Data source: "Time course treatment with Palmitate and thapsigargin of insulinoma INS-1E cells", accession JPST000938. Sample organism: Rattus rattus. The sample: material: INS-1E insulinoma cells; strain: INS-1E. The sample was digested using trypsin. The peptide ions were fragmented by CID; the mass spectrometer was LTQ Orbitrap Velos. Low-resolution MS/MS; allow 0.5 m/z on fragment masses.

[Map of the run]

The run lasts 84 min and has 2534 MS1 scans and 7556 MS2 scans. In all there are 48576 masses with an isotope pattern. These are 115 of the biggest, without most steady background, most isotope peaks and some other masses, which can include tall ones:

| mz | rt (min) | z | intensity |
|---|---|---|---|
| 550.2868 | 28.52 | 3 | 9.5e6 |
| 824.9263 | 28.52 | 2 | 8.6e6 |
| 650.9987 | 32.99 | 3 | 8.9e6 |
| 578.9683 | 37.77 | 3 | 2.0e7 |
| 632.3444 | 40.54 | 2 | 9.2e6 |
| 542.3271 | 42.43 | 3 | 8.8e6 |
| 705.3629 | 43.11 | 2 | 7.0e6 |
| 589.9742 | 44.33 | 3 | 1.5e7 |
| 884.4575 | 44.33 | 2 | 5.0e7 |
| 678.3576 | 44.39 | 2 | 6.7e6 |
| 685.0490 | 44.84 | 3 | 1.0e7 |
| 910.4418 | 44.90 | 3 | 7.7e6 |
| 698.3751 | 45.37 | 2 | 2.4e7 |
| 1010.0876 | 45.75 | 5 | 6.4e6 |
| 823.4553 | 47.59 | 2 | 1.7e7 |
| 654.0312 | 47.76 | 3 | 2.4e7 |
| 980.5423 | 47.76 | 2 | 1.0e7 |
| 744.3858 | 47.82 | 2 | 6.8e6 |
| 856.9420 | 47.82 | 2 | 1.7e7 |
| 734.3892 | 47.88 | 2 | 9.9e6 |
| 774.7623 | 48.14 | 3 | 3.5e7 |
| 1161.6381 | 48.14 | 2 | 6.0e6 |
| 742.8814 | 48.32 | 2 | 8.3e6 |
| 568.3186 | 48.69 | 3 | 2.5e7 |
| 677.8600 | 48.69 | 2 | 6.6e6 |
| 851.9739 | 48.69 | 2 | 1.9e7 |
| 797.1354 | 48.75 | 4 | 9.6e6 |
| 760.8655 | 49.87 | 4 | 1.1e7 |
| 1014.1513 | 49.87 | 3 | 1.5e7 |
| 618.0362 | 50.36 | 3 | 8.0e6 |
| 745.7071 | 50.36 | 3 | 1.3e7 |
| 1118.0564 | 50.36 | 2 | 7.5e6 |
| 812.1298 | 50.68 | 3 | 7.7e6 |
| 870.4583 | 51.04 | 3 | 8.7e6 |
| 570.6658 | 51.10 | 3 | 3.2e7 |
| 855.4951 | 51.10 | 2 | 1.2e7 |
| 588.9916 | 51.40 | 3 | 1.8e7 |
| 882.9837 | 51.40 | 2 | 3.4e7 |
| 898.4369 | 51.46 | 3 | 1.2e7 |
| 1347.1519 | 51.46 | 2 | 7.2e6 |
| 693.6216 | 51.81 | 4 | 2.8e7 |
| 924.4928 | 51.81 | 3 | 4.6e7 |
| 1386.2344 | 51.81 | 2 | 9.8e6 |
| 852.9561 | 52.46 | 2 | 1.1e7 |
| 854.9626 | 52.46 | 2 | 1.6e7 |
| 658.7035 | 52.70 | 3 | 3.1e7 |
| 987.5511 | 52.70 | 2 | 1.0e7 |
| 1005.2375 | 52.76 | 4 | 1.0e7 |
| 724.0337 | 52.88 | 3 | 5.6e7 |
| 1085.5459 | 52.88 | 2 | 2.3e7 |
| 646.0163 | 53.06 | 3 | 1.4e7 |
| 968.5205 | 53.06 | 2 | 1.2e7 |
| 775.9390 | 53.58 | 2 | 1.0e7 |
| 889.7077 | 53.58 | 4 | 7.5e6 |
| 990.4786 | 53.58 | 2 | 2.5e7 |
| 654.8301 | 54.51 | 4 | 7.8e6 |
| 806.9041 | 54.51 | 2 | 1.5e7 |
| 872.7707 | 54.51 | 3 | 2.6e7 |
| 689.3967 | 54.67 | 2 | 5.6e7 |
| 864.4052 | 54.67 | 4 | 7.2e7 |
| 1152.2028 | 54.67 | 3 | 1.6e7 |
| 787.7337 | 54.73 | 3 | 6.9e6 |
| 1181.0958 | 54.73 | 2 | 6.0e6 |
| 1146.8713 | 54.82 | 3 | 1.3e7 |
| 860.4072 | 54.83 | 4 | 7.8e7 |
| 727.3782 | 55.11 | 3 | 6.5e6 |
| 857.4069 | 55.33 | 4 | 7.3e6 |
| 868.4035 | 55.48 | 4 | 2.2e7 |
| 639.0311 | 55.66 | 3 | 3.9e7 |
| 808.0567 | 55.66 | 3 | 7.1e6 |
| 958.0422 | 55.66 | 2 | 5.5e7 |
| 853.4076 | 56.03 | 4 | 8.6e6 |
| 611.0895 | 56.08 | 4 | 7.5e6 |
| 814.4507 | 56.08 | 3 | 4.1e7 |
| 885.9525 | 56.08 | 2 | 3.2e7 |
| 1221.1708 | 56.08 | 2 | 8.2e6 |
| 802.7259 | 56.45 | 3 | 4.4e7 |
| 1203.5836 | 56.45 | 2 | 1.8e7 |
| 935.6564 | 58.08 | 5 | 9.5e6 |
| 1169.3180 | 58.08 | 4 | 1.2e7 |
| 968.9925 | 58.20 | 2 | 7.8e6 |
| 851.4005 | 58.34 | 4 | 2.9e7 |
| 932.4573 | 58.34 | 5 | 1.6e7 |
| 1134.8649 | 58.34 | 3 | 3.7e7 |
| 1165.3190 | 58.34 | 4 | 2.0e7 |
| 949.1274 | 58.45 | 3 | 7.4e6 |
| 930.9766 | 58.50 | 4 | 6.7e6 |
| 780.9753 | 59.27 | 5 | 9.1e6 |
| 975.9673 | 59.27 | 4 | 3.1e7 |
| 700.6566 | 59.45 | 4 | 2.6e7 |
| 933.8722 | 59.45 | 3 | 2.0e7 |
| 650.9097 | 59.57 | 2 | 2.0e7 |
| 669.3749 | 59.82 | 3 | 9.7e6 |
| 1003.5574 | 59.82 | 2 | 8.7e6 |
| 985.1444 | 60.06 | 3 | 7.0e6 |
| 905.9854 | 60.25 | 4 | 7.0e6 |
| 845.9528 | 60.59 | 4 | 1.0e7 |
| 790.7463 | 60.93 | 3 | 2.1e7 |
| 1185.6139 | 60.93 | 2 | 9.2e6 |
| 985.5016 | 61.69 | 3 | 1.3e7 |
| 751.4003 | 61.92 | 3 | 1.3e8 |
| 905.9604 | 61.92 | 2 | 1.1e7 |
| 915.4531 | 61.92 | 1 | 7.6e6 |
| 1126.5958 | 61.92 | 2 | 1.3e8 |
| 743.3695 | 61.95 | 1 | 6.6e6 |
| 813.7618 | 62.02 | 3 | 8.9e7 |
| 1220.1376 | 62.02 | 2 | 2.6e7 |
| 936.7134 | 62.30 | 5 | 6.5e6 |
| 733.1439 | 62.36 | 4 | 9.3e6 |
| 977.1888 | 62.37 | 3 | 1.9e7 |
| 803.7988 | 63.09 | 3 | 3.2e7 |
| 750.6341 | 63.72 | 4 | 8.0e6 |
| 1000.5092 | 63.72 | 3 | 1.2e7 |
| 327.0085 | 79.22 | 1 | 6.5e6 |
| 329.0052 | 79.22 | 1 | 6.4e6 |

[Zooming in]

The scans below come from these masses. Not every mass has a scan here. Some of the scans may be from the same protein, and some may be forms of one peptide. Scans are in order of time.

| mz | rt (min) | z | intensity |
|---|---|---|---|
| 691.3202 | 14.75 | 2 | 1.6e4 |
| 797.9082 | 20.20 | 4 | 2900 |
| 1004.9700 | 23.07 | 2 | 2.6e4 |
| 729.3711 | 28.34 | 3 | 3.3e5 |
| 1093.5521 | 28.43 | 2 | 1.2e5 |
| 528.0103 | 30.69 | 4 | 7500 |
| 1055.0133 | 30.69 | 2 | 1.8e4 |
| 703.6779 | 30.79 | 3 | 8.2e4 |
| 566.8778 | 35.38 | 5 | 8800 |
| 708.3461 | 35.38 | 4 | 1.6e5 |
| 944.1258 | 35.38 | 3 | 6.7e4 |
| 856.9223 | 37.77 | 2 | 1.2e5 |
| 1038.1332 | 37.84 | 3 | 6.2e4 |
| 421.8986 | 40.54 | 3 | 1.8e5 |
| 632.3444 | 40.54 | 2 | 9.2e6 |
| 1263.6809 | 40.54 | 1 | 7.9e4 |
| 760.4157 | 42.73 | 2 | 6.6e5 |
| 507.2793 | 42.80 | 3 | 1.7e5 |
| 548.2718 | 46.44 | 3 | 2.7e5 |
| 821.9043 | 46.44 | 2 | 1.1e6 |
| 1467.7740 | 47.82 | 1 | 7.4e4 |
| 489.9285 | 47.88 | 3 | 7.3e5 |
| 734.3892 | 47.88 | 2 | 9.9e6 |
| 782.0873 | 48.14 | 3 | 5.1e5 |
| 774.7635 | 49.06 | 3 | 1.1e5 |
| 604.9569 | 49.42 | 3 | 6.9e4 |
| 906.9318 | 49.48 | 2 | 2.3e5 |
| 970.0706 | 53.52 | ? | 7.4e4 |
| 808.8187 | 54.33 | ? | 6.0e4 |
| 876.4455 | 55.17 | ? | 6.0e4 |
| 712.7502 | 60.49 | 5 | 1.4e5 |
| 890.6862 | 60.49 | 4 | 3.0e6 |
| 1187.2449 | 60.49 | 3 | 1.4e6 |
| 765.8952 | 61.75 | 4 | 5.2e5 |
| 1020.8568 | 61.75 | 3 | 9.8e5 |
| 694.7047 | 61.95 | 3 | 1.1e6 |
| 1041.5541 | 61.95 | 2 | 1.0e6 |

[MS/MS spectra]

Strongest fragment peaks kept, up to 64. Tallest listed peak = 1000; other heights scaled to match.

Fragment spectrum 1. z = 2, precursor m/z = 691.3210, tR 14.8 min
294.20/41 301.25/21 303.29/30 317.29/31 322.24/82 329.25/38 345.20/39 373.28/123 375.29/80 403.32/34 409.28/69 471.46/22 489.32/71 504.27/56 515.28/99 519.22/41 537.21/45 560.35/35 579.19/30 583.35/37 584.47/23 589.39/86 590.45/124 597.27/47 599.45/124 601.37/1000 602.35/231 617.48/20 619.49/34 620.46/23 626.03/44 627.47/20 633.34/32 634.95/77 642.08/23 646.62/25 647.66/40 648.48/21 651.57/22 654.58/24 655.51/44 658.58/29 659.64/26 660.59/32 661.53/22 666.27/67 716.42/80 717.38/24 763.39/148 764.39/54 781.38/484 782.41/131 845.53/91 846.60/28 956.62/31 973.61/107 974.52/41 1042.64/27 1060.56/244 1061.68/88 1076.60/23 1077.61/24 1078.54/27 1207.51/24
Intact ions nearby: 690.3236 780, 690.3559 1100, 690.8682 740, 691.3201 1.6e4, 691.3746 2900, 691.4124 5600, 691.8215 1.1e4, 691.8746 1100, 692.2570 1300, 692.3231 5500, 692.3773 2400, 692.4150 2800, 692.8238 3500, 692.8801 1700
Peak assignments: 504.27 (y4); 601.37 (y5 +P); 716.42 (y6 +D); 845.53 (y7 +E); 973.61 (y8 +Q); 1060.56 (y9 +S); 599.45 (y10^2 +H); 634.95 (y11^2 +A); 322.24 (b3 +[+42.0106]-AAH); 409.28 (b4 +S); 537.21 (b5 +Q); 666.27 (b6 +E); 781.38 (b7 +D); 1078.54 (b10 +PSL); 1207.51 (b11 +E); 583.35 (y5-18); 1042.64 (y9-18); 590.45 (y10-18^2); 519.22 (b5-18); 763.39 (b7-18); 294.20 (a3); 602.35 (y5+i); 717.38 (y6+i); 782.41 (b7+i); 846.60 (y7+i); 974.52 (y8+i); 1061.68 (y9+i)
What it could be:
* [+42.0106]-AAHSQEDPSLER: 99%
Source protein: POC1 centriolar protein homolog A (Poc1a, A0A8I5ZQ11, Rattus norvegicus)

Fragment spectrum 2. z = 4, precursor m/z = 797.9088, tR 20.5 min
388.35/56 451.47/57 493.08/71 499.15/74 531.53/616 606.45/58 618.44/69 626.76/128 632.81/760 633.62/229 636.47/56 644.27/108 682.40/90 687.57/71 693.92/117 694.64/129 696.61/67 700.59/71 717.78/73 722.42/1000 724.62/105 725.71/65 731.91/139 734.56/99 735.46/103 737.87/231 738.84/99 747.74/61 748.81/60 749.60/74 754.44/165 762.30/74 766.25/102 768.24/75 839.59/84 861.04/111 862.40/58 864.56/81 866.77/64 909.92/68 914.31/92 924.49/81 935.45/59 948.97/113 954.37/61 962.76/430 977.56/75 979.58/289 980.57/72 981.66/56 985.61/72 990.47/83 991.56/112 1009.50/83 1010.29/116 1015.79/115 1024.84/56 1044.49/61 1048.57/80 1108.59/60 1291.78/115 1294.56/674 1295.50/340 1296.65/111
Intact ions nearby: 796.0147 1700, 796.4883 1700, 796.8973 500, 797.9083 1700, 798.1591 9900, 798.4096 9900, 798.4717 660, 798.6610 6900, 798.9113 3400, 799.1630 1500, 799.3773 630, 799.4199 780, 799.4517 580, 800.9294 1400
Peak assignments: -
What it could be: none found

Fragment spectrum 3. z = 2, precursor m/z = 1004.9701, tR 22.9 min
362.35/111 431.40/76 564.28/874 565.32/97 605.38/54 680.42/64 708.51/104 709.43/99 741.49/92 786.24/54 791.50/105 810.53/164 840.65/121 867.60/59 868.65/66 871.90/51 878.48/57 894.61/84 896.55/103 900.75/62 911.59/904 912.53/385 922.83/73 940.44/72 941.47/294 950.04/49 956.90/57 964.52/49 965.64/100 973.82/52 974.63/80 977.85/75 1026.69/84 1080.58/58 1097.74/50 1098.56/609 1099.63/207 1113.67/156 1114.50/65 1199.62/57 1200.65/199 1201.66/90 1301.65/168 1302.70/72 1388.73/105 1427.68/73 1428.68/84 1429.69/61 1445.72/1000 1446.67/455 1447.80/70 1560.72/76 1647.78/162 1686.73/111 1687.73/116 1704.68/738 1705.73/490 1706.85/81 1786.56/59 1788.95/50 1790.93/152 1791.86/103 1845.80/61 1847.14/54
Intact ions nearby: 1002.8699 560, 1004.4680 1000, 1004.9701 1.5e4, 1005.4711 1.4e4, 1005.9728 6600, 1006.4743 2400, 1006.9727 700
Peak assignments: 709.43 (y6); 810.53 (y7 +T); 911.59 (y8 +T); 1026.69 (y9 +D); 1113.67 (y10 +S); 1200.65 (y11 +S); 1301.65 (y12 +T); 1388.73 (y13 +S); 1445.72 (y14 +G); 1647.78 (y16 +SD); 362.35 (b1 +[+304.2054]-G); 564.28 (b3 +SD); 708.51 (b5 +GS); 896.55 (b7 +TS); 1098.56 (b9 +SD); 1199.62 (b10 +T); 605.38 (y5-17); 894.61 (y8-17); 1427.68 (y14-18); 1428.68 (y14-17); 431.40 (b2-18); 791.50 (b6-18); 878.48 (b7-18); 965.64 (b8-18); 1080.58 (b9-18); 680.42 (a5); 868.65 (a7); 565.32 (b3+i); 912.53 (y8+i); 1099.63 (b9+i); 1114.50 (y10+i); 1201.66 (y11+i); 1302.70 (y12+i); 1429.69 (y14-17+i); 1446.67 (y14+i)
What it could be:
* [+304.2054]-GSDGSTSSDTTSNSFVR: 99%
Source protein: Voltage-dependent L-type calcium channel subunit beta-2 (Cacnb2, A0A8I6A7Q8, Rattus norvegicus)

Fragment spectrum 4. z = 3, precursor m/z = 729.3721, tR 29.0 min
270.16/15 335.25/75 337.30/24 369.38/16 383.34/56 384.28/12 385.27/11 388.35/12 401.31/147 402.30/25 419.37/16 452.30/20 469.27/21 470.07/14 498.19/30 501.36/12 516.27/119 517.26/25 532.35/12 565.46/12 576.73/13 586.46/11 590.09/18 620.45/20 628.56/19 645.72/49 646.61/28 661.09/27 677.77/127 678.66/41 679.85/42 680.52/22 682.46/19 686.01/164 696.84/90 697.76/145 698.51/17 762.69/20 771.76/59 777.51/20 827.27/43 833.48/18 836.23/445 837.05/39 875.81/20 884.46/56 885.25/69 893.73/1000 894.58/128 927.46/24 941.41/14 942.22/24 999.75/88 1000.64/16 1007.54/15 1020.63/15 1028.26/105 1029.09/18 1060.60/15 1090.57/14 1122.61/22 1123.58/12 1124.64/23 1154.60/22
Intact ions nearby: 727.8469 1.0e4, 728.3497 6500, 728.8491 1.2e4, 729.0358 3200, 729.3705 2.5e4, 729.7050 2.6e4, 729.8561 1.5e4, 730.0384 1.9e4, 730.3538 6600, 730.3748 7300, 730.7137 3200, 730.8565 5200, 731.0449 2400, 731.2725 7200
Peak assignments: 401.31 (y4); 516.27 (y5 +D); 620.45 (b7^2); 677.77 (b8^2 +N); 771.76 (b10^2 +TS); 836.23 (b11^2 +E); 893.73 (b12^2 +D); 942.22 (b13^2 +P); 999.75 (b14^2 +D); 1028.26 (b15^2 +G); 383.34 (y4-18); 384.28 (y4-18+i); 402.30 (y4+i); 517.26 (y5+i)
What it could be:
* [+304.2054]-K[+304.2054]AEGGTSNTSEDPDGI: 99%
Source protein: Zinc finger protein 183 (Rnf113a2, A0A8I5ZN54, Rattus norvegicus)

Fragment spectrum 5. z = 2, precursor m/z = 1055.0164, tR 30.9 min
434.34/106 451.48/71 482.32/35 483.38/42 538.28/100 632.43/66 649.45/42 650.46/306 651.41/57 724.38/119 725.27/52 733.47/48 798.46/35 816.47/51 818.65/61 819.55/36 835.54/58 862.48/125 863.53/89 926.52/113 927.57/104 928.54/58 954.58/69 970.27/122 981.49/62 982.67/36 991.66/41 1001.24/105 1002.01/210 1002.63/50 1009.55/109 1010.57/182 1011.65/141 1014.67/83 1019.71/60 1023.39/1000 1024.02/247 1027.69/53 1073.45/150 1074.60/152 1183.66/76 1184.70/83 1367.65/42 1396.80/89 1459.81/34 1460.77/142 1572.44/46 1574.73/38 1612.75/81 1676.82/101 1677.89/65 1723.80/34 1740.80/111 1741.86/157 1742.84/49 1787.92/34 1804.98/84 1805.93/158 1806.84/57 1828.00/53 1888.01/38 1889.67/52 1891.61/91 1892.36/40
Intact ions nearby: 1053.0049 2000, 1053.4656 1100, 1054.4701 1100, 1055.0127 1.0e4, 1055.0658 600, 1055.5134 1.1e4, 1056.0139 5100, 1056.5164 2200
Peak assignments: 451.48 (y1 +K[+304.2054]); 538.28 (y2 +S); 724.38 (y4 +GE); 1183.66 (y8); 1459.81 (y10 +M[+15.9949]E); 1574.73 (y11 +D); 434.34 (b1 +[+304.2054]-E); 650.46 (b3 +TD); 926.52 (b5 +M[+15.9949]E); 1073.45 (b6 +F); 649.45 (y3-18); 835.54 (y5-17); 632.43 (b3-18); 1367.65 (b9-18); 651.41 (b3+i); 725.27 (y4+i)
What it could be:
* [+304.2054]-ETDM[+15.9949]EFPSQGESK[+304.2054]: 99%
Source protein: E3 SUMO-protein ligase RanBP2 (Ranbp2, A0A8I5YC36, Rattus norvegicus)

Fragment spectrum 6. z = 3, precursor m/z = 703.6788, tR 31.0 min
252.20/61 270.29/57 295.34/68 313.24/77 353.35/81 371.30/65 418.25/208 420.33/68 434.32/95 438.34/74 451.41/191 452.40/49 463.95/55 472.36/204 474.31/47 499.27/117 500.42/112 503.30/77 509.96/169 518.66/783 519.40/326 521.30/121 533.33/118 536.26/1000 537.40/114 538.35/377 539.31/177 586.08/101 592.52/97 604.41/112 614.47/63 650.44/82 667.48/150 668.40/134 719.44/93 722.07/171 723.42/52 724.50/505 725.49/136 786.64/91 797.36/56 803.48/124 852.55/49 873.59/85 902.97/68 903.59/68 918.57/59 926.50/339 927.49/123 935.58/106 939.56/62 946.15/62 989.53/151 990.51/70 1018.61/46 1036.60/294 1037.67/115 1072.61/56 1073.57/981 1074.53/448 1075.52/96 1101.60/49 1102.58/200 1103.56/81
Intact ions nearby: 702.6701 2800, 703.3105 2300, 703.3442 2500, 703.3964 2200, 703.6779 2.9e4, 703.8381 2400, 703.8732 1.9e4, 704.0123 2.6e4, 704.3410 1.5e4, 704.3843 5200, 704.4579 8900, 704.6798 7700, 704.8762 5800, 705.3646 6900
Same neutral mass as scan 5, at another charge and at about the same time. The peaks in common include that scan's b1, b3, b5, b6, y1, y2 and y4.
Peak assignments: 451.41 (y1 +K[+304.2054]); 538.35 (y2 +S); 667.48 (y3 +E); 724.50 (y4 +G); 852.55 (y5 +Q); 939.56 (y6 +S); 1036.60 (y7 +P); 518.66 (y7^2); 592.52 (y8^2 +F); 434.32 (b1 +[+304.2054]-E); 650.44 (b3 +TD); 797.36 (b4 +M[+15.9949]); 926.50 (b5 +E); 1073.57 (b6 +F); 586.08 (b7^2 +P); 722.07 (b10^2 +SQG); 786.64 (b11^2 +E); 1018.61 (y7-18); 509.96 (y7-18^2); 452.40 (y1+i); 539.31 (y2+i); 725.49 (y4+i); 927.49 (b5+i); 1037.67 (y7+i); 1074.53 (b6+i)
What it could be:
* [+304.2054]-ETDM[+15.9949]EFPSQGESK[+304.2054]: 99%
Source protein: E3 SUMO-protein ligase RanBP2 (Ranbp2, A0A8I5YC36, Rattus norvegicus)

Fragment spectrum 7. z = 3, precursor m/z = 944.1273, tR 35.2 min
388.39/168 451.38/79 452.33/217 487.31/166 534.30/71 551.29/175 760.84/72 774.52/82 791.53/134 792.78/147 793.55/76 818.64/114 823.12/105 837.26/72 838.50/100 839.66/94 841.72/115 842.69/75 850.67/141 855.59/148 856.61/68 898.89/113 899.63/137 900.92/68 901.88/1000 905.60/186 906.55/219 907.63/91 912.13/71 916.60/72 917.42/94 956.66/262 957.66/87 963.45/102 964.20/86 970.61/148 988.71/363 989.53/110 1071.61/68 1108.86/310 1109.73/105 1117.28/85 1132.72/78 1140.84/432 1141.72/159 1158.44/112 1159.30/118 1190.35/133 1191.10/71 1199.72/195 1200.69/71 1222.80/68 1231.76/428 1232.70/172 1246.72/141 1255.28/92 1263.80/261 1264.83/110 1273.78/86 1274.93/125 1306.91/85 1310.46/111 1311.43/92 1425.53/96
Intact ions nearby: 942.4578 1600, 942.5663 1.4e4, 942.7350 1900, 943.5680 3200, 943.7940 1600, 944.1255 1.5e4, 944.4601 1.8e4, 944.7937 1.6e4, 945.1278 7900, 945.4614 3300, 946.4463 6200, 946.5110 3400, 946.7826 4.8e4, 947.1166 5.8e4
Peak assignments: 451.38 (y1 +K[+304.2054]); 855.59 (y4 +QEM[+15.9949]); 970.61 (y5 +D); 850.67 (y11^2); 963.45 (y13^2 +PE); 1140.84 (y16^2 +PQE); 760.84 (y16^3); 1190.35 (y17^2 +V); 452.33 (b1 +[+304.2054]-M[+15.9949]); 551.29 (b2 +V); 905.60 (b5 +PQE); 1246.72 (b8 +PED); 823.12 (b11^2 +RLE); 988.71 (b14^2 +TDD); 1117.28 (b16^2 +QE); 838.50 (y4-17); 856.61 (y4+i)
What it could be:
* [+304.2054]-M[+15.9949]VPQEPEDRLETDDQEM[+15.9949]K[+304.2054]: 99%
Source protein: Calcium/calmodulin-dependent protein kinase type IV (Camk4, P13234, Rattus norvegicus)

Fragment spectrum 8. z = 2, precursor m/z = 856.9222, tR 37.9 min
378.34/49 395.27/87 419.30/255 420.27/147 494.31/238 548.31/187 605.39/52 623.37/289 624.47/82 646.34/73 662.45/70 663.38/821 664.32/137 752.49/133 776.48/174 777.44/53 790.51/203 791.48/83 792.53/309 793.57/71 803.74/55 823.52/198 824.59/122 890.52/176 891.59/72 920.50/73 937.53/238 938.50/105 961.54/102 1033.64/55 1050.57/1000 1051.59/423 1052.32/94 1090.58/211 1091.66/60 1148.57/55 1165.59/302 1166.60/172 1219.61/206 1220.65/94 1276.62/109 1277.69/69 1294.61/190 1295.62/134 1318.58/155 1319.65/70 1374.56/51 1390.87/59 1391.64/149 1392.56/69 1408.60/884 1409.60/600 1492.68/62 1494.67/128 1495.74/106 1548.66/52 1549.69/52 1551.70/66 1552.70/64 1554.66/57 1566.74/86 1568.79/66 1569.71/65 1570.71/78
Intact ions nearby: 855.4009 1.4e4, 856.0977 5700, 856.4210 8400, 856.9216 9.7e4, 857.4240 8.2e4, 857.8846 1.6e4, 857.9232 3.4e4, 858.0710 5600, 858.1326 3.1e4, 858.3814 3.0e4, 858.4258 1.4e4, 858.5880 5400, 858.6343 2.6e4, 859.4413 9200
Peak assignments: 395.27 (y3 +YGR); 494.31 (y4 +V); 623.37 (y5 +E); 752.49 (y6 +E); 823.52 (y7 +A); 937.53 (y8 +N); 1050.57 (y9 +L); 1165.59 (y10 +D); 1294.61 (y11 +E); 419.30 (b1 +[+304.2054]-N); 548.31 (b2 +E); 663.38 (b3 +D); 776.48 (b4 +L); 890.52 (b5 +N); 961.54 (b6 +A); 1090.58 (b7 +E); 1219.61 (b8 +E); 1318.58 (b9 +V); 378.34 (y3-17); 605.39 (y5-18); 920.50 (y8-17); 1033.64 (y9-17); 1148.57 (y10-17); 1276.62 (y11-18); 646.34 (b3-17); 624.47 (y5+i); 664.32 (b3+i); 777.44 (b4+i); 824.59 (y7+i); 891.59 (b5+i); 938.50 (y8+i); 1051.59 (y9+i); 1091.66 (b7+i); 1166.60 (y10+i); 1220.65 (b8+i); 1295.62 (y11+i); 1319.65 (b9+i)
What it could be:
* [+304.2054]-NEDLNAEEVYGR: 99%
Source protein: Lanosterol 14-alpha demethylase (Cyp51a1, Q64654, Rattus norvegicus)

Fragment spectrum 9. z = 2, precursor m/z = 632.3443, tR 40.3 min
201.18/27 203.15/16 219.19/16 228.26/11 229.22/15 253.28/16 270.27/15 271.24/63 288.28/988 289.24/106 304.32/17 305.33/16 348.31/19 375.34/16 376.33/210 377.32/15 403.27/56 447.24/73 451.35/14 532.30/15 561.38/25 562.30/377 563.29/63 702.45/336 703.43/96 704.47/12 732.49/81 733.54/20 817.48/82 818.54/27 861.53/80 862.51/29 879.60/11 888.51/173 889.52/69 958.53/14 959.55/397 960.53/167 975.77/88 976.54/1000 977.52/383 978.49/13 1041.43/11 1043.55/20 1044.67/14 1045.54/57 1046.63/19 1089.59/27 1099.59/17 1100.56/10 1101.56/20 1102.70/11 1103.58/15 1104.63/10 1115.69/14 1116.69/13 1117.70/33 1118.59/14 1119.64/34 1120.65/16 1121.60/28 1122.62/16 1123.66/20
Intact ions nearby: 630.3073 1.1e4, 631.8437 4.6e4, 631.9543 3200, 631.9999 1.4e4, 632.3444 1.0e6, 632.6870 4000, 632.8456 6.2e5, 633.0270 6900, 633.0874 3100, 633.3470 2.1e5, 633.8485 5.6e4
Peak assignments: 288.28 (y2 +LR); 403.27 (y3 +D); 702.45 (y6 +AVE); 817.48 (y7 +D); 888.51 (y8 +A); 376.33 (b1 +[+304.2054]-A); 447.24 (b2 +A); 562.30 (b3 +D); 732.49 (b5 +AV); 861.53 (b6 +E); 976.54 (b7 +D); 1089.59 (b8 +L); 271.24 (y2-17); 377.32 (b1+i); 563.29 (b3+i); 703.43 (y6+i); 733.54 (b5+i); 818.54 (y7+i); 862.51 (b6+i); 889.52 (y8+i); 977.52 (b7+i)
What it could be:
* [+304.2054]-AADAVEDLR: 99%
Source protein: Protein kinase C and casein kinase substrate in neurons 2 protein (Pacsin2, Q9QY17, Rattus norvegicus)

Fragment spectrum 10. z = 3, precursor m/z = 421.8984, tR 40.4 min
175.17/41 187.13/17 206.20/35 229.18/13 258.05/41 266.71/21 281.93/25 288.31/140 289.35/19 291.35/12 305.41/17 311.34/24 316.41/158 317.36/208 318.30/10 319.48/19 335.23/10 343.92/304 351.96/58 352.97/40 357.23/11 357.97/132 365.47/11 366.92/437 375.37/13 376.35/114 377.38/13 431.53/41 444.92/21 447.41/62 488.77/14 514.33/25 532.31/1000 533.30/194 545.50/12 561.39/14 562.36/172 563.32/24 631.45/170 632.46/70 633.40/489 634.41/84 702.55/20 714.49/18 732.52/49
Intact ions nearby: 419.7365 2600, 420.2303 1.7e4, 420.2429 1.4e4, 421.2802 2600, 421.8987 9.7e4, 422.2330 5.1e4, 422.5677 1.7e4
Same neutral mass as scan 9, at another charge and at about the same time. The peaks in common include scan 9's b1, b2, b3, b5 and y2.
Peak assignments: 175.17 (y1 +R); 288.31 (y2 +L); 532.31 (y4 +ED); 266.71 (y4^2); 631.45 (y5 +V); 316.41 (y5^2); 351.96 (y6^2 +A); 444.92 (y8^2 +AD); 376.35 (b1 +[+304.2054]-A); 447.41 (b2 +A); 562.36 (b3 +D); 633.40 (b4 +A); 317.36 (b4^2); 732.52 (b5 +V); 366.92 (b5^2); 431.53 (b6^2 +E); 514.33 (y4-18); 357.97 (b5-18^2); 377.38 (b1+i); 533.30 (y4+i); 563.32 (b3+i); 632.46 (y5+i); 634.41 (b4+i)
What it could be:
* [+304.2054]-AADAVEDLR: 99%
Source protein: Protein kinase C and casein kinase substrate in neurons 2 protein (Pacsin2, Q9QY17, Rattus norvegicus)

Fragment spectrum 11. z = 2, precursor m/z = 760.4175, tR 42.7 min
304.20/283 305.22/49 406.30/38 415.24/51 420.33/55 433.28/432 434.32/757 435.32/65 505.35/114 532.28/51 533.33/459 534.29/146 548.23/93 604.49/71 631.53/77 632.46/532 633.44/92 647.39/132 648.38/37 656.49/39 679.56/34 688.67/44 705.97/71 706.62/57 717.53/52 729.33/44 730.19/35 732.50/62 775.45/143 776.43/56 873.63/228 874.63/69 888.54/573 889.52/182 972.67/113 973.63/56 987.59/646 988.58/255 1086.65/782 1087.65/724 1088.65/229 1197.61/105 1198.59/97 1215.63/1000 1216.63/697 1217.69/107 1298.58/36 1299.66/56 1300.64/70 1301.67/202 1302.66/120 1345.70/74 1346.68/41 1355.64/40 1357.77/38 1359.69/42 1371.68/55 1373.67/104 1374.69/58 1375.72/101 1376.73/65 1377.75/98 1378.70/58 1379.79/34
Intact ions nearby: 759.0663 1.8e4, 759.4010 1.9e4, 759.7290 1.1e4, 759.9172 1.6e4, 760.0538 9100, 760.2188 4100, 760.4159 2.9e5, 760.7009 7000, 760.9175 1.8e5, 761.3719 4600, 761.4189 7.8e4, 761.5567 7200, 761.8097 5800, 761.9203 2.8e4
Peak assignments: 304.20 (y2 +ER); 433.28 (y3 +E); 548.23 (y4 +D); 647.39 (y5 +V); 775.45 (y6 +Q); 888.54 (y7 +L); 987.59 (y8 +V); 1086.65 (y9 +V); 434.32 (b1 +[+304.2054]-E); 533.33 (b2 +V); 632.46 (b3 +V); 873.63 (b5 +LQ); 972.67 (b6 +V); 1345.70 (b9 +DEE); 415.24 (y3-18); 406.30 (a1); 505.35 (a2); 604.49 (a3); 717.53 (a4); 435.32 (b1+i); 534.29 (b2+i); 633.44 (b3+i); 648.38 (y5+i); 776.43 (y6+i); 874.63 (b5+i); 889.52 (y7+i); 973.63 (b6+i); 988.58 (y8+i); 1346.68 (b9+i)
What it could be:
* [+304.2054]-EVVLQVDEER: 99%
Source protein: Myosin heavy chain 14 (Myh14, A0A8I6A9A3, Rattus norvegicus)

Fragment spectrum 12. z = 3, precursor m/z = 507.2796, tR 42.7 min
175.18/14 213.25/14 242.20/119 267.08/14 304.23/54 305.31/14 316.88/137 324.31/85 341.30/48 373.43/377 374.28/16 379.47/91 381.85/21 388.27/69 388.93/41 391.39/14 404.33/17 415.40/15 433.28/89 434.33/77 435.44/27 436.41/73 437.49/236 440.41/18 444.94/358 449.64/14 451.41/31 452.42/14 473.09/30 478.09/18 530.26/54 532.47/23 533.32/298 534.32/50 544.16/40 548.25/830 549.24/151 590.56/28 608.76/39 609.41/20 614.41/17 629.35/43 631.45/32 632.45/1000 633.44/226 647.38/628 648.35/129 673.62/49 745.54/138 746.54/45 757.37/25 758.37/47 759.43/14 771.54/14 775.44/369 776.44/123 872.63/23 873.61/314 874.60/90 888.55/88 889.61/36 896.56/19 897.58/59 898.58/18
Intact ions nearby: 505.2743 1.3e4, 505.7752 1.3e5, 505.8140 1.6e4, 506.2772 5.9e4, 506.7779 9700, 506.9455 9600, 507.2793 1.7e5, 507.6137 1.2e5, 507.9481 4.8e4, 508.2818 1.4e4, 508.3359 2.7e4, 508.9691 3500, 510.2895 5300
Same neutral mass as scan 11, at another charge and at about the same time. The peaks in common include scan 11's b3, b5, y2, y3, y4, y5, y6 and y7.
Peak assignments: 304.23 (y2 +ER); 433.28 (y3 +E); 548.25 (y4 +D); 647.38 (y5 +V); 324.31 (y5^2); 775.44 (y6 +Q); 388.27 (y6^2); 888.55 (y7 +L); 444.94 (y7^2); 434.33 (b1 +[+304.2054]-E); 533.32 (b2 +V); 632.45 (b3 +V); 316.88 (b3^2); 745.54 (b4 +L); 373.43 (b4^2); 873.61 (b5 +Q); 437.49 (b5^2); 673.62 (b9^2); 530.26 (y4-18); 629.35 (y5-18); 757.37 (y6-18); 758.37 (y6-17); 379.47 (y6-18^2); 435.44 (b1+i); 534.32 (b2+i); 549.24 (y4+i); 633.44 (b3+i); 648.35 (y5+i); 746.54 (b4+i); 759.43 (y6-17+i); 776.44 (y6+i); 874.60 (b5+i); 889.61 (y7+i)
What it could be:
* [+304.2054]-EVVLQVDEER: 99%
Source protein: Myosin heavy chain 14 (Myh14, A0A8I6A9A3, Rattus norvegicus)

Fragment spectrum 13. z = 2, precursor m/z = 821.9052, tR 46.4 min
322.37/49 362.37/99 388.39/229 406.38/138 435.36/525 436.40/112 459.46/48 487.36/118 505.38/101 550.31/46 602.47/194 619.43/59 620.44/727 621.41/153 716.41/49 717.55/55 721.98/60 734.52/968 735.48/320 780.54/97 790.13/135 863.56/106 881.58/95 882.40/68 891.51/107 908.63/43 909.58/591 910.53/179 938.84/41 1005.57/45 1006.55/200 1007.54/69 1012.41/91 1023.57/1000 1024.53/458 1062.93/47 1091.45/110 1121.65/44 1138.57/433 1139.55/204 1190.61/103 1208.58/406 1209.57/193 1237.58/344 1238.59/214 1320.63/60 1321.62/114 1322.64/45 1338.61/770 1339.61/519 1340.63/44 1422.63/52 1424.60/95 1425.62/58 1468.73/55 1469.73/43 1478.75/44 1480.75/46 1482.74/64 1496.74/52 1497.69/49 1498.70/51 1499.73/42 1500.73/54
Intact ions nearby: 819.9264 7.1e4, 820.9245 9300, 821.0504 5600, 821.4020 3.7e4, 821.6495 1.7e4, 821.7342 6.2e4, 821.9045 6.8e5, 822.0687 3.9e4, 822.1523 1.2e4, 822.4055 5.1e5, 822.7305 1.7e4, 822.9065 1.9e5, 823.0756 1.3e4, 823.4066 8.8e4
Peak assignments: 322.37 (y2 +FR); 435.36 (y3 +L); 550.31 (y4 +D); 734.52 (y6 +PS); 863.56 (y7 +E); 1023.57 (y8 +C[+57.0215]); 1138.57 (y9 +D); 1237.58 (y10 +V); 406.38 (b1 +[+304.2054]-T); 505.38 (b2 +V); 620.44 (b3 +D); 780.54 (b4 +C[+57.0215]); 909.58 (b5 +E); 1006.55 (b6 +P); 1208.58 (b8 +SD); 1321.62 (b9 +L); 1468.73 (b10 +F); 716.41 (y6-18); 717.55 (y6-17); 1005.57 (y8-18); 1121.65 (y9-17); 487.36 (b2-18); 602.47 (b3-18); 891.51 (b5-18); 1190.61 (b8-18); 436.40 (y3+i); 621.41 (b3+i); 735.48 (y6+i); 910.53 (b5+i); 1007.54 (b6+i); 1024.53 (y8+i); 1139.55 (y9+i); 1209.57 (b8+i); 1238.59 (y10+i); 1322.64 (b9+i); 1469.73 (b10+i)
What it could be:
* [+304.2054]-TVDC[+57.0215]EPSDLFR: 99%
Source protein: Phosphatidate cytidylyltransferase 2 (Cds2, Q91XU8, Rattus norvegicus)

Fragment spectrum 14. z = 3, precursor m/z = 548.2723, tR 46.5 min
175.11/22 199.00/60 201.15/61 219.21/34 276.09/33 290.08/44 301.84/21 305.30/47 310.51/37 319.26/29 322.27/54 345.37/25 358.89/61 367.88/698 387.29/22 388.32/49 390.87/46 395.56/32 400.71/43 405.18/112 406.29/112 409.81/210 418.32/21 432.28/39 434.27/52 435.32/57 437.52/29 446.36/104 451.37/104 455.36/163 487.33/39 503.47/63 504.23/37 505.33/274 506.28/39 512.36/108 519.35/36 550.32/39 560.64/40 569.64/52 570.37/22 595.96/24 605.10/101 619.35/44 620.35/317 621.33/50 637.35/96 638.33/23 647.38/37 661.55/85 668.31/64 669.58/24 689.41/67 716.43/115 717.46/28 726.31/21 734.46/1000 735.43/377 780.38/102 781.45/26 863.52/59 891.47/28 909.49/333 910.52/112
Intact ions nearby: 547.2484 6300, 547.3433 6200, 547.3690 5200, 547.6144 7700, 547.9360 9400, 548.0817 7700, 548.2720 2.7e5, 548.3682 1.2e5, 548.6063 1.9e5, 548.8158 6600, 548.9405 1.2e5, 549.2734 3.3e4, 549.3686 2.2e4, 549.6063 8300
Same neutral mass as scan 13, in a different charge state and at about the same time. Recurring here: that scan's b3, b4, b5, y2, y3, y4, y6 and y7.
Peak assignments: 175.11 (y1 +R); 322.27 (y2 +F); 435.32 (y3 +L); 550.32 (y4 +D); 637.35 (y5 +S); 319.26 (y5^2); 734.46 (y6 +P); 367.88 (y6^2); 863.52 (y7 +E); 432.28 (y7^2); 512.36 (y8^2 +C[+57.0215]); 406.29 (b1 +[+304.2054]-T); 505.33 (b2 +V); 620.35 (b3 +D); 780.38 (b4 +C[+57.0215]); 909.49 (b5 +E); 455.36 (b5^2); 605.10 (b8^2 +PSD); 661.55 (b9^2 +L); 418.32 (y3-17); 716.43 (y6-18); 487.33 (b2-18); 891.47 (b5-18); 446.36 (b5-18^2); 506.28 (b2+i); 621.33 (b3+i); 638.33 (y5+i); 717.46 (y6-18+i); 735.43 (y6+i); 781.45 (b4+i); 910.52 (b5+i)
What it could be:
* [+304.2054]-TVDC[+57.0215]EPSDLFR: 99%
Source protein: Phosphatidate cytidylyltransferase 2 (Cds2, Q91XU8, Rattus norvegicus)

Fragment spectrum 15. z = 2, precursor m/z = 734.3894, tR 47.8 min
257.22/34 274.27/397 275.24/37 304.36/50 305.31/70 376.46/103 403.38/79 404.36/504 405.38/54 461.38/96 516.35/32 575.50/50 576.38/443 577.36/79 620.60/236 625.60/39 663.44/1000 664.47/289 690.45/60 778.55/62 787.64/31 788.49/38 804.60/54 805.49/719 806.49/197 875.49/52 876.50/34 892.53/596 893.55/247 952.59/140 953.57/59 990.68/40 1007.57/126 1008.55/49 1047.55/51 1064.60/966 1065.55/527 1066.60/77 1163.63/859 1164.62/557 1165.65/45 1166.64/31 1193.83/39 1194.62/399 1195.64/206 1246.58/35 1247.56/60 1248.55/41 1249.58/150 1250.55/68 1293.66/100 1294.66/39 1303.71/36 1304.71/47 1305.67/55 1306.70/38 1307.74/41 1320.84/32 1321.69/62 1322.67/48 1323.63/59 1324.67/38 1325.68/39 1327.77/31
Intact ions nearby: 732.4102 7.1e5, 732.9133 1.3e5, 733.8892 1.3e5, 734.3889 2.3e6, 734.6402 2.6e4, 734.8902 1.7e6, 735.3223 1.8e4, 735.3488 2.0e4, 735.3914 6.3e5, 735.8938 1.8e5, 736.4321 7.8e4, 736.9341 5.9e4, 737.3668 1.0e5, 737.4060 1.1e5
Peak assignments: 274.27 (y2 +VR); 403.38 (y3 +E); 516.35 (y4 +L); 663.44 (y5 +F); 778.55 (y6 +D); 892.53 (y7 +N); 1007.57 (y8 +D); 1064.60 (y9 +G); 404.36 (b1 +[+304.2054]-V); 461.38 (b2 +G); 576.38 (b3 +D); 690.45 (b4 +N); 805.49 (b5 +D); 952.59 (b6 +F); 1194.62 (b8 +LE); 1293.66 (b9 +V); 257.22 (y2-17); 875.49 (y7-17); 788.49 (b5-17); 376.46 (a1); 405.38 (b1+i); 577.36 (b3+i); 664.47 (y5+i); 806.49 (b5+i); 876.50 (y7-17+i); 893.55 (y7+i); 953.57 (b6+i); 1008.55 (y8+i); 1195.64 (b8+i); 1294.66 (b9+i)
What it could be:
* [+304.2054]-VGDNDFLEVR: 99%
Source protein: GTP-binding protein 1 (Gtpbp1, D2XV59, Rattus norvegicus)

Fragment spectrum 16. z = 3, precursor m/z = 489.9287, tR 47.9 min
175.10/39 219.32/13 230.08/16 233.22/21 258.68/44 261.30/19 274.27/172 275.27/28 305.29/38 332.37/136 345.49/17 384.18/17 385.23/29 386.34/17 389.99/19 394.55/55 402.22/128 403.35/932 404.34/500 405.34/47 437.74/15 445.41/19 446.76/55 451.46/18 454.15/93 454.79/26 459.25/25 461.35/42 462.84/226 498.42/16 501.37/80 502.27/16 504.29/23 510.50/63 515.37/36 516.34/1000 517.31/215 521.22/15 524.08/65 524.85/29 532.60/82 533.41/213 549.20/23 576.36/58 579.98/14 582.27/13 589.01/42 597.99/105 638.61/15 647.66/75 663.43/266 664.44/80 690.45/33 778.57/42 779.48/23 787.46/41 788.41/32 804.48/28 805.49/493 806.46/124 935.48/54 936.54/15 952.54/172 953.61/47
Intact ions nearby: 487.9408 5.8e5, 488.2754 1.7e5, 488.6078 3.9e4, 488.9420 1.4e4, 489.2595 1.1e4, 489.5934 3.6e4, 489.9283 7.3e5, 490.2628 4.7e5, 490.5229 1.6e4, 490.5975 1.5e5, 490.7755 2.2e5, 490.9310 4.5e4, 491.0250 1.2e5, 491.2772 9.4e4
The same neutral mass as scan 15, in a different charge state and at about the same time. Shared peaks include scan 15's b3, b4, b5, b6, y2, y4, y5 and y6.
Peak assignments: 175.10 (y1 +R); 274.27 (y2 +V); 516.34 (y4 +LE); 258.68 (y4^2); 663.43 (y5 +F); 332.37 (y5^2); 778.57 (y6 +D); 446.76 (y7^2 +N); 504.29 (y8^2 +D); 461.35 (b2 +[+304.2054]-VG); 576.36 (b3 +D); 690.45 (b4 +N); 805.49 (b5 +D); 952.54 (b6 +F); 597.99 (b8^2 +LE); 385.23 (y3-18); 787.46 (b5-18); 935.48 (b6-17); 403.35 (y3 or b5^2); 517.31 (y4+i); 664.44 (y5+i); 779.48 (y6+i); 806.46 (b5+i); 936.54 (b6-17+i); 953.61 (b6+i)
What it could be:
* [+304.2054]-VGDNDFLEVR: 99%
Source protein: GTP-binding protein 1 (Gtpbp1, D2XV59, Rattus norvegicus)

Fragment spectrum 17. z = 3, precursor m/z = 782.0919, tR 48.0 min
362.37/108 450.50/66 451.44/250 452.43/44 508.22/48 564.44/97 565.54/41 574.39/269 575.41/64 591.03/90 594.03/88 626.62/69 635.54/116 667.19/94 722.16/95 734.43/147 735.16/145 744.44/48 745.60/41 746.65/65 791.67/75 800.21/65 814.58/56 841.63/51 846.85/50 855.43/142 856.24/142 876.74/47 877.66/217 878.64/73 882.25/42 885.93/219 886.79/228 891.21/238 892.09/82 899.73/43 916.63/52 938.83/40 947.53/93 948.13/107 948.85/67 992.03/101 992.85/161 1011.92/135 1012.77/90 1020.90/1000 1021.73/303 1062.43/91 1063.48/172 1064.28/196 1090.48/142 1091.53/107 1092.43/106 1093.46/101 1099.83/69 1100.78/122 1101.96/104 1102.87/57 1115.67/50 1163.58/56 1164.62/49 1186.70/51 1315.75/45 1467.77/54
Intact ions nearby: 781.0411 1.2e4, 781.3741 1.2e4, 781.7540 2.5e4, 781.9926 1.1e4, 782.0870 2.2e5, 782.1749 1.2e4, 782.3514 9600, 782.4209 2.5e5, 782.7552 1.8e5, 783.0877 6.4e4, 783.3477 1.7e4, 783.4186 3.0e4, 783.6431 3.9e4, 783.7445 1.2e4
Peak assignments: -
What it could be: none found

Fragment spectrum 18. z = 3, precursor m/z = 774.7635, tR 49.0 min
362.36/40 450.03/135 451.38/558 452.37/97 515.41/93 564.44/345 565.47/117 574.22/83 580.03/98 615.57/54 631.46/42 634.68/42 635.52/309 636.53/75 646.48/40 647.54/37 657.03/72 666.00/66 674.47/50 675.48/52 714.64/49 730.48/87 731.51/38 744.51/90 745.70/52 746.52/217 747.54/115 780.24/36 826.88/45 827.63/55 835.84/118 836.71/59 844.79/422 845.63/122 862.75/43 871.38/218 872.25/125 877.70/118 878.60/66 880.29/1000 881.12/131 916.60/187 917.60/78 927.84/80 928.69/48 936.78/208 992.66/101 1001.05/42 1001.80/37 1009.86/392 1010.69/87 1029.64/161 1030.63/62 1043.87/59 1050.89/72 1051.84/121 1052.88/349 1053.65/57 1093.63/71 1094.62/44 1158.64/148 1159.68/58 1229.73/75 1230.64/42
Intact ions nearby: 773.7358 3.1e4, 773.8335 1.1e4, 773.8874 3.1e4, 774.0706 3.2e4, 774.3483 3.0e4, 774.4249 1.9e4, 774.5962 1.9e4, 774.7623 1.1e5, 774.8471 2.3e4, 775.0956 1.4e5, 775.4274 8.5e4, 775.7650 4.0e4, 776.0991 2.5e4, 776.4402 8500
Peak assignments: 451.38 (y1 +K[+304.2054]); 564.44 (y2 +I); 635.52 (y3 +A); 877.70 (y5 +NQ); 992.66 (y6 +D); 1093.63 (y7 +T); 362.36 (b1 +[+304.2054]-G); 631.46 (b4 +PDG); 744.51 (b5 +L); 916.60 (b7 +TA); 1029.64 (b8 +L); 515.41 (b8^2); 1158.64 (b9 +E); 580.03 (b9^2); 1229.73 (b10 +A); 615.57 (b10^2); 666.00 (b11^2 +T); 844.79 (b14^2 +DNQ); 880.29 (b15^2 +A); 936.78 (b16^2 +I); 746.52 (y4-17); 730.48 (y11-18^2); 657.03 (b11-18^2); 452.37 (y1+i); 565.47 (y2+i); 636.53 (y3+i); 745.70 (b5+i); 747.54 (y4-17+i); 878.60 (y5+i); 917.60 (b7+i); 1030.63 (b8+i); 1094.62 (y7+i); 1159.68 (b9+i); 1230.64 (b10+i)
What it could be:
* [+304.2054]-GPDGLTALEATDNQAIK[+304.2054]: 99%
Source protein: Myotrophin (Mtpn, P62775, Rattus norvegicus)

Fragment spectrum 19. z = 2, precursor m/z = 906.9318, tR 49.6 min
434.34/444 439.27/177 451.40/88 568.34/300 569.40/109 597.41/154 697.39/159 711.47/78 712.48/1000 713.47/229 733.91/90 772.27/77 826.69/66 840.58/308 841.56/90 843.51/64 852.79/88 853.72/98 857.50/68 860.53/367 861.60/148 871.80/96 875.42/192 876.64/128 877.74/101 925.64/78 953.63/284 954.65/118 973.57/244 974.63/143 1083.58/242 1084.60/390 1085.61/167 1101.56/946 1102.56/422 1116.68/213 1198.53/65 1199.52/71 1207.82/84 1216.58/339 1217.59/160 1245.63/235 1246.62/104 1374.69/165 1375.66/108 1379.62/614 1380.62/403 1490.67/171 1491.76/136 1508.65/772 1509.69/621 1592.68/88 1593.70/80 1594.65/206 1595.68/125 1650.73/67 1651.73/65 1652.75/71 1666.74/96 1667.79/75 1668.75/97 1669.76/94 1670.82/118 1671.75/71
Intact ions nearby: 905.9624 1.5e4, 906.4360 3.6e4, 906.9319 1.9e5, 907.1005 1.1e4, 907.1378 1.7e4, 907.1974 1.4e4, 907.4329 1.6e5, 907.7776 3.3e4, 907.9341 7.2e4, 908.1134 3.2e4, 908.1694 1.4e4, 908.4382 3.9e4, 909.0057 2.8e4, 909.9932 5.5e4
Peak assignments: 439.27 (y3 +YTR); 568.34 (y4 +E); 697.39 (y5 +E); 860.53 (y6 +Y); 973.57 (y7 +L); 1101.56 (y8 +Q); 1216.58 (y9 +D); 1379.62 (y10 +Y); 434.34 (b1 +[+304.2054]-E); 597.41 (b2 +Y); 712.48 (b3 +D); 840.58 (b4 +Q); 953.63 (b5 +L); 1116.68 (b6 +Y); 1245.63 (b7 +E); 1374.69 (b8 +E); 843.51 (y6-17); 1083.58 (y8-18); 1084.60 (y8-17); 1198.53 (y9-18); 1199.52 (y9-17); 925.64 (a5); 713.47 (b3+i); 841.56 (b4+i); 861.60 (y6+i); 954.65 (b5+i); 974.63 (y7+i); 1085.61 (y8-17+i); 1102.56 (y8+i); 1217.59 (y9+i); 1246.62 (b7+i); 1375.66 (b8+i); 1380.62 (y10+i)
What it could be:
* [+304.2054]-EYDQLYEEYTR: 99%
Source protein: Phosphatidylinositol 3-kinase regulatory subunit beta (Pik3r2, A6KA00, Rattus norvegicus)

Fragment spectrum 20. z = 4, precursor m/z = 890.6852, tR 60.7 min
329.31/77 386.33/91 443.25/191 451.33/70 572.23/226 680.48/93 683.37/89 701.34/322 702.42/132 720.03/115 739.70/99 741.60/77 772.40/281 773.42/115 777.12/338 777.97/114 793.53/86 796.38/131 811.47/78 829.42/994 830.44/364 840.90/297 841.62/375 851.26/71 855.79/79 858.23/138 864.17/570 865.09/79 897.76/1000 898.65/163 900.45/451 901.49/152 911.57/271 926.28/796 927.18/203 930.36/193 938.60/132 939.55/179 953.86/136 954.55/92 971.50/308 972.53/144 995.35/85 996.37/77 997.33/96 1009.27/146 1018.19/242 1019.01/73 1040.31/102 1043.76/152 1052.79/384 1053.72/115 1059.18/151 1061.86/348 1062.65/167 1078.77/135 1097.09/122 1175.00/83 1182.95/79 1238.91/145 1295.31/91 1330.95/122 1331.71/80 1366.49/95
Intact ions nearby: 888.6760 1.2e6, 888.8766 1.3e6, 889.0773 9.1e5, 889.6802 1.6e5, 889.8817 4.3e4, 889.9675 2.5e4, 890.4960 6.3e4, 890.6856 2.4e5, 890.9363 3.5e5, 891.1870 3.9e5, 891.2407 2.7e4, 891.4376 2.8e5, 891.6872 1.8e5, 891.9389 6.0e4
Peak assignments: 329.31 (y3 +GPR); 386.33 (y4 +G); 443.25 (y5 +G); 572.23 (y6 +E); 701.34 (y7 +E); 772.40 (y8 +A); 829.42 (y9 +G); 900.45 (y10 +A); 971.50 (y11 +A); 720.03 (y15^2); 855.79 (y18^2 +PSS); 1040.31 (y22^2); 939.55 (b6); 741.60 (b10^2); 777.12 (b11^2 +A); 840.90 (b12^2 +Q); 897.76 (b13^2 +L); 926.28 (b14^2 +G); 1018.19 (b16^2 +PS); 1061.86 (b17^2 +S); 1175.00 (b19^2 +PE); 1238.91 (b20^2 +Q); 1295.31 (b21^2 +L); 1330.95 (b22^2 +A); 1366.49 (b23^2 +A); 683.37 (y7-18); 811.47 (y9-18); 1009.27 (b16-18^2); 1052.79 (b17-18^2 or b7); 702.42 (y7+i); 773.42 (y8+i); 830.44 (y9+i); 901.49 (y10+i); 972.53 (y11+i)
What it could be:
* [+304.2054]-DSLGDFIEHYAQLGPSSPEQLAAGAEEGGGPR: 99%
Source protein: Transcriptional regulator protein Pur-beta (Purb, Q68A21, Rattus norvegicus)

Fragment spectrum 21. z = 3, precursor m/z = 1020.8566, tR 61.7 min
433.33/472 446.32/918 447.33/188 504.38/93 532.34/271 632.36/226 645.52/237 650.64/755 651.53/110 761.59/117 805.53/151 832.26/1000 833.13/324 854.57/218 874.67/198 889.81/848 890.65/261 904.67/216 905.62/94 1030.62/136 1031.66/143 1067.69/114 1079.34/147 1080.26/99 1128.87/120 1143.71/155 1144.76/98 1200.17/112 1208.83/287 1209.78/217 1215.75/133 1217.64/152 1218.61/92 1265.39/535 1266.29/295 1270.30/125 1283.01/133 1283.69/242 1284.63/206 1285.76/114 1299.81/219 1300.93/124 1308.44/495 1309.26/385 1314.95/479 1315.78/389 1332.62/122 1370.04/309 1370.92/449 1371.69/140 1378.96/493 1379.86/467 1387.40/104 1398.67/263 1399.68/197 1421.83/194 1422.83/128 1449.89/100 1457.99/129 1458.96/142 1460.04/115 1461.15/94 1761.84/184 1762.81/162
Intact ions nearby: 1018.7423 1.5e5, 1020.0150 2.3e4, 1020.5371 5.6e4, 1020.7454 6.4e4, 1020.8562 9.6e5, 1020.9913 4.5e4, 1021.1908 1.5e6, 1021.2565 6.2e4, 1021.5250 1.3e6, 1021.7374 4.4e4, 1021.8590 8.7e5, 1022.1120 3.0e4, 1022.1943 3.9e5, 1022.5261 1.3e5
Peak assignments: 446.32 (y4); 632.36 (y6 +AD); 1030.62 (y10); 1143.71 (y11 +L); 1299.81 (y12 +R); 650.64 (y12^2); 832.26 (y15^2 +FTD); 889.81 (y16^2 +D); 1079.34 (y19^2 +YTD); 1128.87 (y20^2 +V); 1208.83 (y21^2 +C[+57.0215]); 1265.39 (y22^2 +I); 1314.95 (y23^2 +V); 433.33 (b1 +[+304.2054]-Q); 532.34 (b2 +V); 645.52 (b3 +I); 805.53 (b4 +C[+57.0215]); 904.67 (b5 +V); 1067.69 (b6 +Y); 1283.69 (b8 +TD); 1398.67 (b9 +D); 1761.84 (b12 +FTD); 1308.44 (b20^2); 1387.40 (b22^2 +SA); 504.38 (a2); 447.33 (y4+i); 905.62 (b5+i); 1144.76 (y11+i); 1284.63 (b8+i); 1300.93 (y12+i); 1399.68 (b9+i); 1762.81 (b12+i)
What it could be:
* [+304.2054]-QVIC[+57.0215]VYTDDFTDRLGVLEADSAIR: 99%
Source protein: UPF0696 protein C11orf68 homolog (Bles03, Q566Q8, Rattus norvegicus)

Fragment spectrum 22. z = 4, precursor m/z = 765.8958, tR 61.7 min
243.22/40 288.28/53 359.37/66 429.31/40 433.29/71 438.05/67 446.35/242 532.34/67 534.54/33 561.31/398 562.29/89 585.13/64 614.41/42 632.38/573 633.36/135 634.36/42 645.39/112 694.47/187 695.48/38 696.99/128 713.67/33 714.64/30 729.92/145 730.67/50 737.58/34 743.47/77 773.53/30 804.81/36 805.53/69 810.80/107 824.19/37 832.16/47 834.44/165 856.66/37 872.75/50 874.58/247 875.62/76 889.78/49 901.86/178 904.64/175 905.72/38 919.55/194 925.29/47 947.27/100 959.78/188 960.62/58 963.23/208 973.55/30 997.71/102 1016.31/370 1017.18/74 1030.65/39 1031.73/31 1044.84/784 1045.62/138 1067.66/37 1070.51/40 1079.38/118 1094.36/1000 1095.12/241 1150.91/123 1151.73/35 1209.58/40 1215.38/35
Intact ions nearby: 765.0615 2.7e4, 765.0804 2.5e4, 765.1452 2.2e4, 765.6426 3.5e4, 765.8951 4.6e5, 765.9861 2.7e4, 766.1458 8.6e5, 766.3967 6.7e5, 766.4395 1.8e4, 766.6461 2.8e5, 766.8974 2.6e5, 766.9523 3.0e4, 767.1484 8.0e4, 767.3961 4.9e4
The same neutral mass as scan 21, in a different charge state and at about the same time. The peaks in common include scan 21's b5, b6, y4, y6, y10, y15^2, y16^2 and y19^2.
Peak assignments: 288.28 (y2 +IR); 359.37 (y3 +A); 446.35 (y4 +S); 561.31 (y5 +D); 632.38 (y6 +A); 874.58 (y8 +LE); 973.55 (y9 +V); 1030.65 (y10 +G); 832.16 (y15^2); 889.78 (y16^2 +D); 947.27 (y17^2 +D); 997.71 (y18^2 +T); 1079.38 (y19^2 +Y); 433.29 (b1 +[+304.2054]-Q); 532.34 (b2 +V); 645.39 (b3 +I); 805.53 (b4 +C[+57.0215]); 904.64 (b5 +V); 1067.66 (b6 +Y); 959.78 (b13^2); 1016.31 (b14^2 +L); 1044.84 (b15^2 +G); 1094.36 (b16^2 +V); 1150.91 (b17^2 +L); 1215.38 (b18^2 +E); 429.31 (y4-17); 614.41 (y6-18); 743.47 (y7-18); 562.29 (y5+i); 633.36 (y6+i); 875.62 (y8+i); 905.72 (b5+i); 1031.73 (y10+i)
What it could be:
* [+304.2054]-QVIC[+57.0215]VYTDDFTDRLGVLEADSAIR: 99%
Source protein: UPF0696 protein C11orf68 homolog (Bles03, Q566Q8, Rattus norvegicus)

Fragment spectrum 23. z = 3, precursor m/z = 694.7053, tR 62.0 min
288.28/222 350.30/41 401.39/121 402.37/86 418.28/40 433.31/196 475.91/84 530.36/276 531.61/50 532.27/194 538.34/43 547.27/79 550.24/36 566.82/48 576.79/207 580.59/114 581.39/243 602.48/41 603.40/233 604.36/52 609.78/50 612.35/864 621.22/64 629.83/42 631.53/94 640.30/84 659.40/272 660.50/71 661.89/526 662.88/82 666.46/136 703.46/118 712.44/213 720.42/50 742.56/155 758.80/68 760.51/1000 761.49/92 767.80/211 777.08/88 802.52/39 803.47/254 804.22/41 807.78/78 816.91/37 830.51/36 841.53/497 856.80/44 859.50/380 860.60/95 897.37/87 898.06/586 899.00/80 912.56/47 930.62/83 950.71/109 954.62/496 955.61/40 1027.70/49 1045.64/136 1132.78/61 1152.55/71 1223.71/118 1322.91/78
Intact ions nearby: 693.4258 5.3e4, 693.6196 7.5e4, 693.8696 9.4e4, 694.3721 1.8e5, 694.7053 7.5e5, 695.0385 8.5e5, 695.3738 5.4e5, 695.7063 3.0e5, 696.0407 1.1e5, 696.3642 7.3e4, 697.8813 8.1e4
Peak assignments: 288.28 (y2 +LR); 401.39 (y3 +I); 530.36 (y4 +E); 659.40 (y5 +E); 760.51 (y6 +T); 859.50 (y7 +V); 930.62 (y8 +A); 1045.64 (y9 +D); 566.82 (y10^2 +S); 640.30 (y11^2 +F); 433.31 (b1 +[+304.2054]-Q); 532.27 (b2 +V); 603.40 (b3 +A); 803.47 (b5 +AE); 475.91 (b6^2 +F); 1152.55 (b8 +SD); 576.79 (b8^2); 1223.71 (b9 +A); 612.35 (b9^2); 661.89 (b10^2 +V); 712.44 (b11^2 +T); 777.08 (b12^2 +E); 841.53 (b13^2 +E); 898.06 (b14^2 +I); 954.62 (b15^2 +L); 912.56 (y8-18); 631.53 (y11-18^2); 703.46 (b11-18^2); 604.36 (b3+i); 660.50 (y5+i); 761.49 (y6+i); 860.60 (y7+i)
What it could be:
* [+304.2054]-QVAAEFSDAVTEEILR: 99%
Source protein: Prolyl 3-hydroxylase OGFOD1 (Ogfod1, A0ABK0M6J4, Rattus norvegicus)

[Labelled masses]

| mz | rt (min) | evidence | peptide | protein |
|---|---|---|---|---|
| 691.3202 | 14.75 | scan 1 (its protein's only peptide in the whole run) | [+42.0106]-AAHSQEDPSLER | Poc1a (rests on one peptide) |
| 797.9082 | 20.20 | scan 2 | unknown | - |
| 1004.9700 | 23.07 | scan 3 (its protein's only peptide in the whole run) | [+304.2054]-GSDGSTSSDTTSNSFVR | Cacnb2 (rests on one peptide) |
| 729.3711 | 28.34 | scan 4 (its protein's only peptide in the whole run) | [+304.2054]-K[+304.2054]AEGGTSNTSEDPDGI | Rnf113a2 (rests on one peptide) |
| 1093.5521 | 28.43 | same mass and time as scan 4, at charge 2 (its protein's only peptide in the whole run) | [+304.2054]-K[+304.2054]AEGGTSNTSEDPDGI | Rnf113a2 (rests on one peptide) |
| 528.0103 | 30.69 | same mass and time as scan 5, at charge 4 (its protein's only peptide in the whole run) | [+304.2054]-ETDM[+15.9949]EFPSQGESK[+304.2054] | Ranbp2 (rests on one peptide) |
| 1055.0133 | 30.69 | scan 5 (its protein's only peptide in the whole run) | [+304.2054]-ETDM[+15.9949]EFPSQGESK[+304.2054] | Ranbp2 (rests on one peptide) |
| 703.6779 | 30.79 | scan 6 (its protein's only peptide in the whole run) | [+304.2054]-ETDM[+15.9949]EFPSQGESK[+304.2054] | Ranbp2 (rests on one peptide) |
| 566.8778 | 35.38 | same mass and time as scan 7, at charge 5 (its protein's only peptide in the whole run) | [+304.2054]-M[+15.9949]VPQEPEDRLETDDQEM[+15.9949]K[+304.2054] | Camk4 (rests on one peptide) |
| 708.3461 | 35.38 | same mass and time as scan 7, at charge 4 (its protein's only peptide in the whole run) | [+304.2054]-M[+15.9949]VPQEPEDRLETDDQEM[+15.9949]K[+304.2054] | Camk4 (rests on one peptide) |
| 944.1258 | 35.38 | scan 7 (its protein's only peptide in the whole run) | [+304.2054]-M[+15.9949]VPQEPEDRLETDDQEM[+15.9949]K[+304.2054] | Camk4 (rests on one peptide) |
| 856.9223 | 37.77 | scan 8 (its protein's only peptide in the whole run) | [+304.2054]-NEDLNAEEVYGR | Cyp51a1 (rests on one peptide) |
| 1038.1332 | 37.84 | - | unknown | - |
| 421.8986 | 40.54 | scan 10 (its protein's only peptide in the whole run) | [+304.2054]-AADAVEDLR | Pacsin2 (rests on one peptide) |
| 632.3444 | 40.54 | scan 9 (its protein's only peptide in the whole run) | [+304.2054]-AADAVEDLR | Pacsin2 (rests on one peptide) |
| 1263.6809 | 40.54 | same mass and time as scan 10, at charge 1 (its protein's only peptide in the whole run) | [+304.2054]-AADAVEDLR | Pacsin2 (rests on one peptide) |
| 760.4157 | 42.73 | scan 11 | [+304.2054]-EVVLQVDEER | Myh14 |
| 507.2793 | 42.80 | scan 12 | [+304.2054]-EVVLQVDEER | Myh14 |
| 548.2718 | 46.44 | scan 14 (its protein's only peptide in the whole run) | [+304.2054]-TVDC[+57.0215]EPSDLFR | Cds2 (rests on one peptide) |
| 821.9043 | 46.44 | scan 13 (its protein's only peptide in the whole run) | [+304.2054]-TVDC[+57.0215]EPSDLFR | Cds2 (rests on one peptide) |
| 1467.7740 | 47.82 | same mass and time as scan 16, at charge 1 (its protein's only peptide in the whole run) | [+304.2054]-VGDNDFLEVR | Gtpbp1 (rests on one peptide) |
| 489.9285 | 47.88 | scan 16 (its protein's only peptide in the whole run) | [+304.2054]-VGDNDFLEVR | Gtpbp1 (rests on one peptide) |
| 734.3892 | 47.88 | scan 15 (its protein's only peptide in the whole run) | [+304.2054]-VGDNDFLEVR | Gtpbp1 (rests on one peptide) |
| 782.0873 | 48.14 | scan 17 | unknown | - |
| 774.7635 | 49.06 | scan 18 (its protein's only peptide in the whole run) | [+304.2054]-GPDGLTALEATDNQAIK[+304.2054] | Mtpn (rests on one peptide) |
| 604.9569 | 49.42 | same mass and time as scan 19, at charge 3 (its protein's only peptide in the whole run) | [+304.2054]-EYDQLYEEYTR | Pik3r2 (rests on one peptide) |
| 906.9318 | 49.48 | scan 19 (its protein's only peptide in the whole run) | [+304.2054]-EYDQLYEEYTR | Pik3r2 (rests on one peptide) |
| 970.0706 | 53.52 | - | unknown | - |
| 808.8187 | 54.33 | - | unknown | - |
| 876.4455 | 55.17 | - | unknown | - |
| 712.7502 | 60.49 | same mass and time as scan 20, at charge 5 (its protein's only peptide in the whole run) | [+304.2054]-DSLGDFIEHYAQLGPSSPEQLAAGAEEGGGPR | Purb (rests on one peptide) |
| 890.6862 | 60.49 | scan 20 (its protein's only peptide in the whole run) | [+304.2054]-DSLGDFIEHYAQLGPSSPEQLAAGAEEGGGPR | Purb (rests on one peptide) |
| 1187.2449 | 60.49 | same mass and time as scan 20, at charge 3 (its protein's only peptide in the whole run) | [+304.2054]-DSLGDFIEHYAQLGPSSPEQLAAGAEEGGGPR | Purb (rests on one peptide) |
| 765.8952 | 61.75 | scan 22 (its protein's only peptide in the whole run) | [+304.2054]-QVIC[+57.0215]VYTDDFTDRLGVLEADSAIR | Bles03 (rests on one peptide) |
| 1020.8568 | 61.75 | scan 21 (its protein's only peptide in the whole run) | [+304.2054]-QVIC[+57.0215]VYTDDFTDRLGVLEADSAIR | Bles03 (rests on one peptide) |
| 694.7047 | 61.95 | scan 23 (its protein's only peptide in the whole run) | [+304.2054]-QVAAEFSDAVTEEILR | Ogfod1 (rests on one peptide) |
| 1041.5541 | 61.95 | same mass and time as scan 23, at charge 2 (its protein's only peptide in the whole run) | [+304.2054]-QVAAEFSDAVTEEILR | Ogfod1 (rests on one peptide) |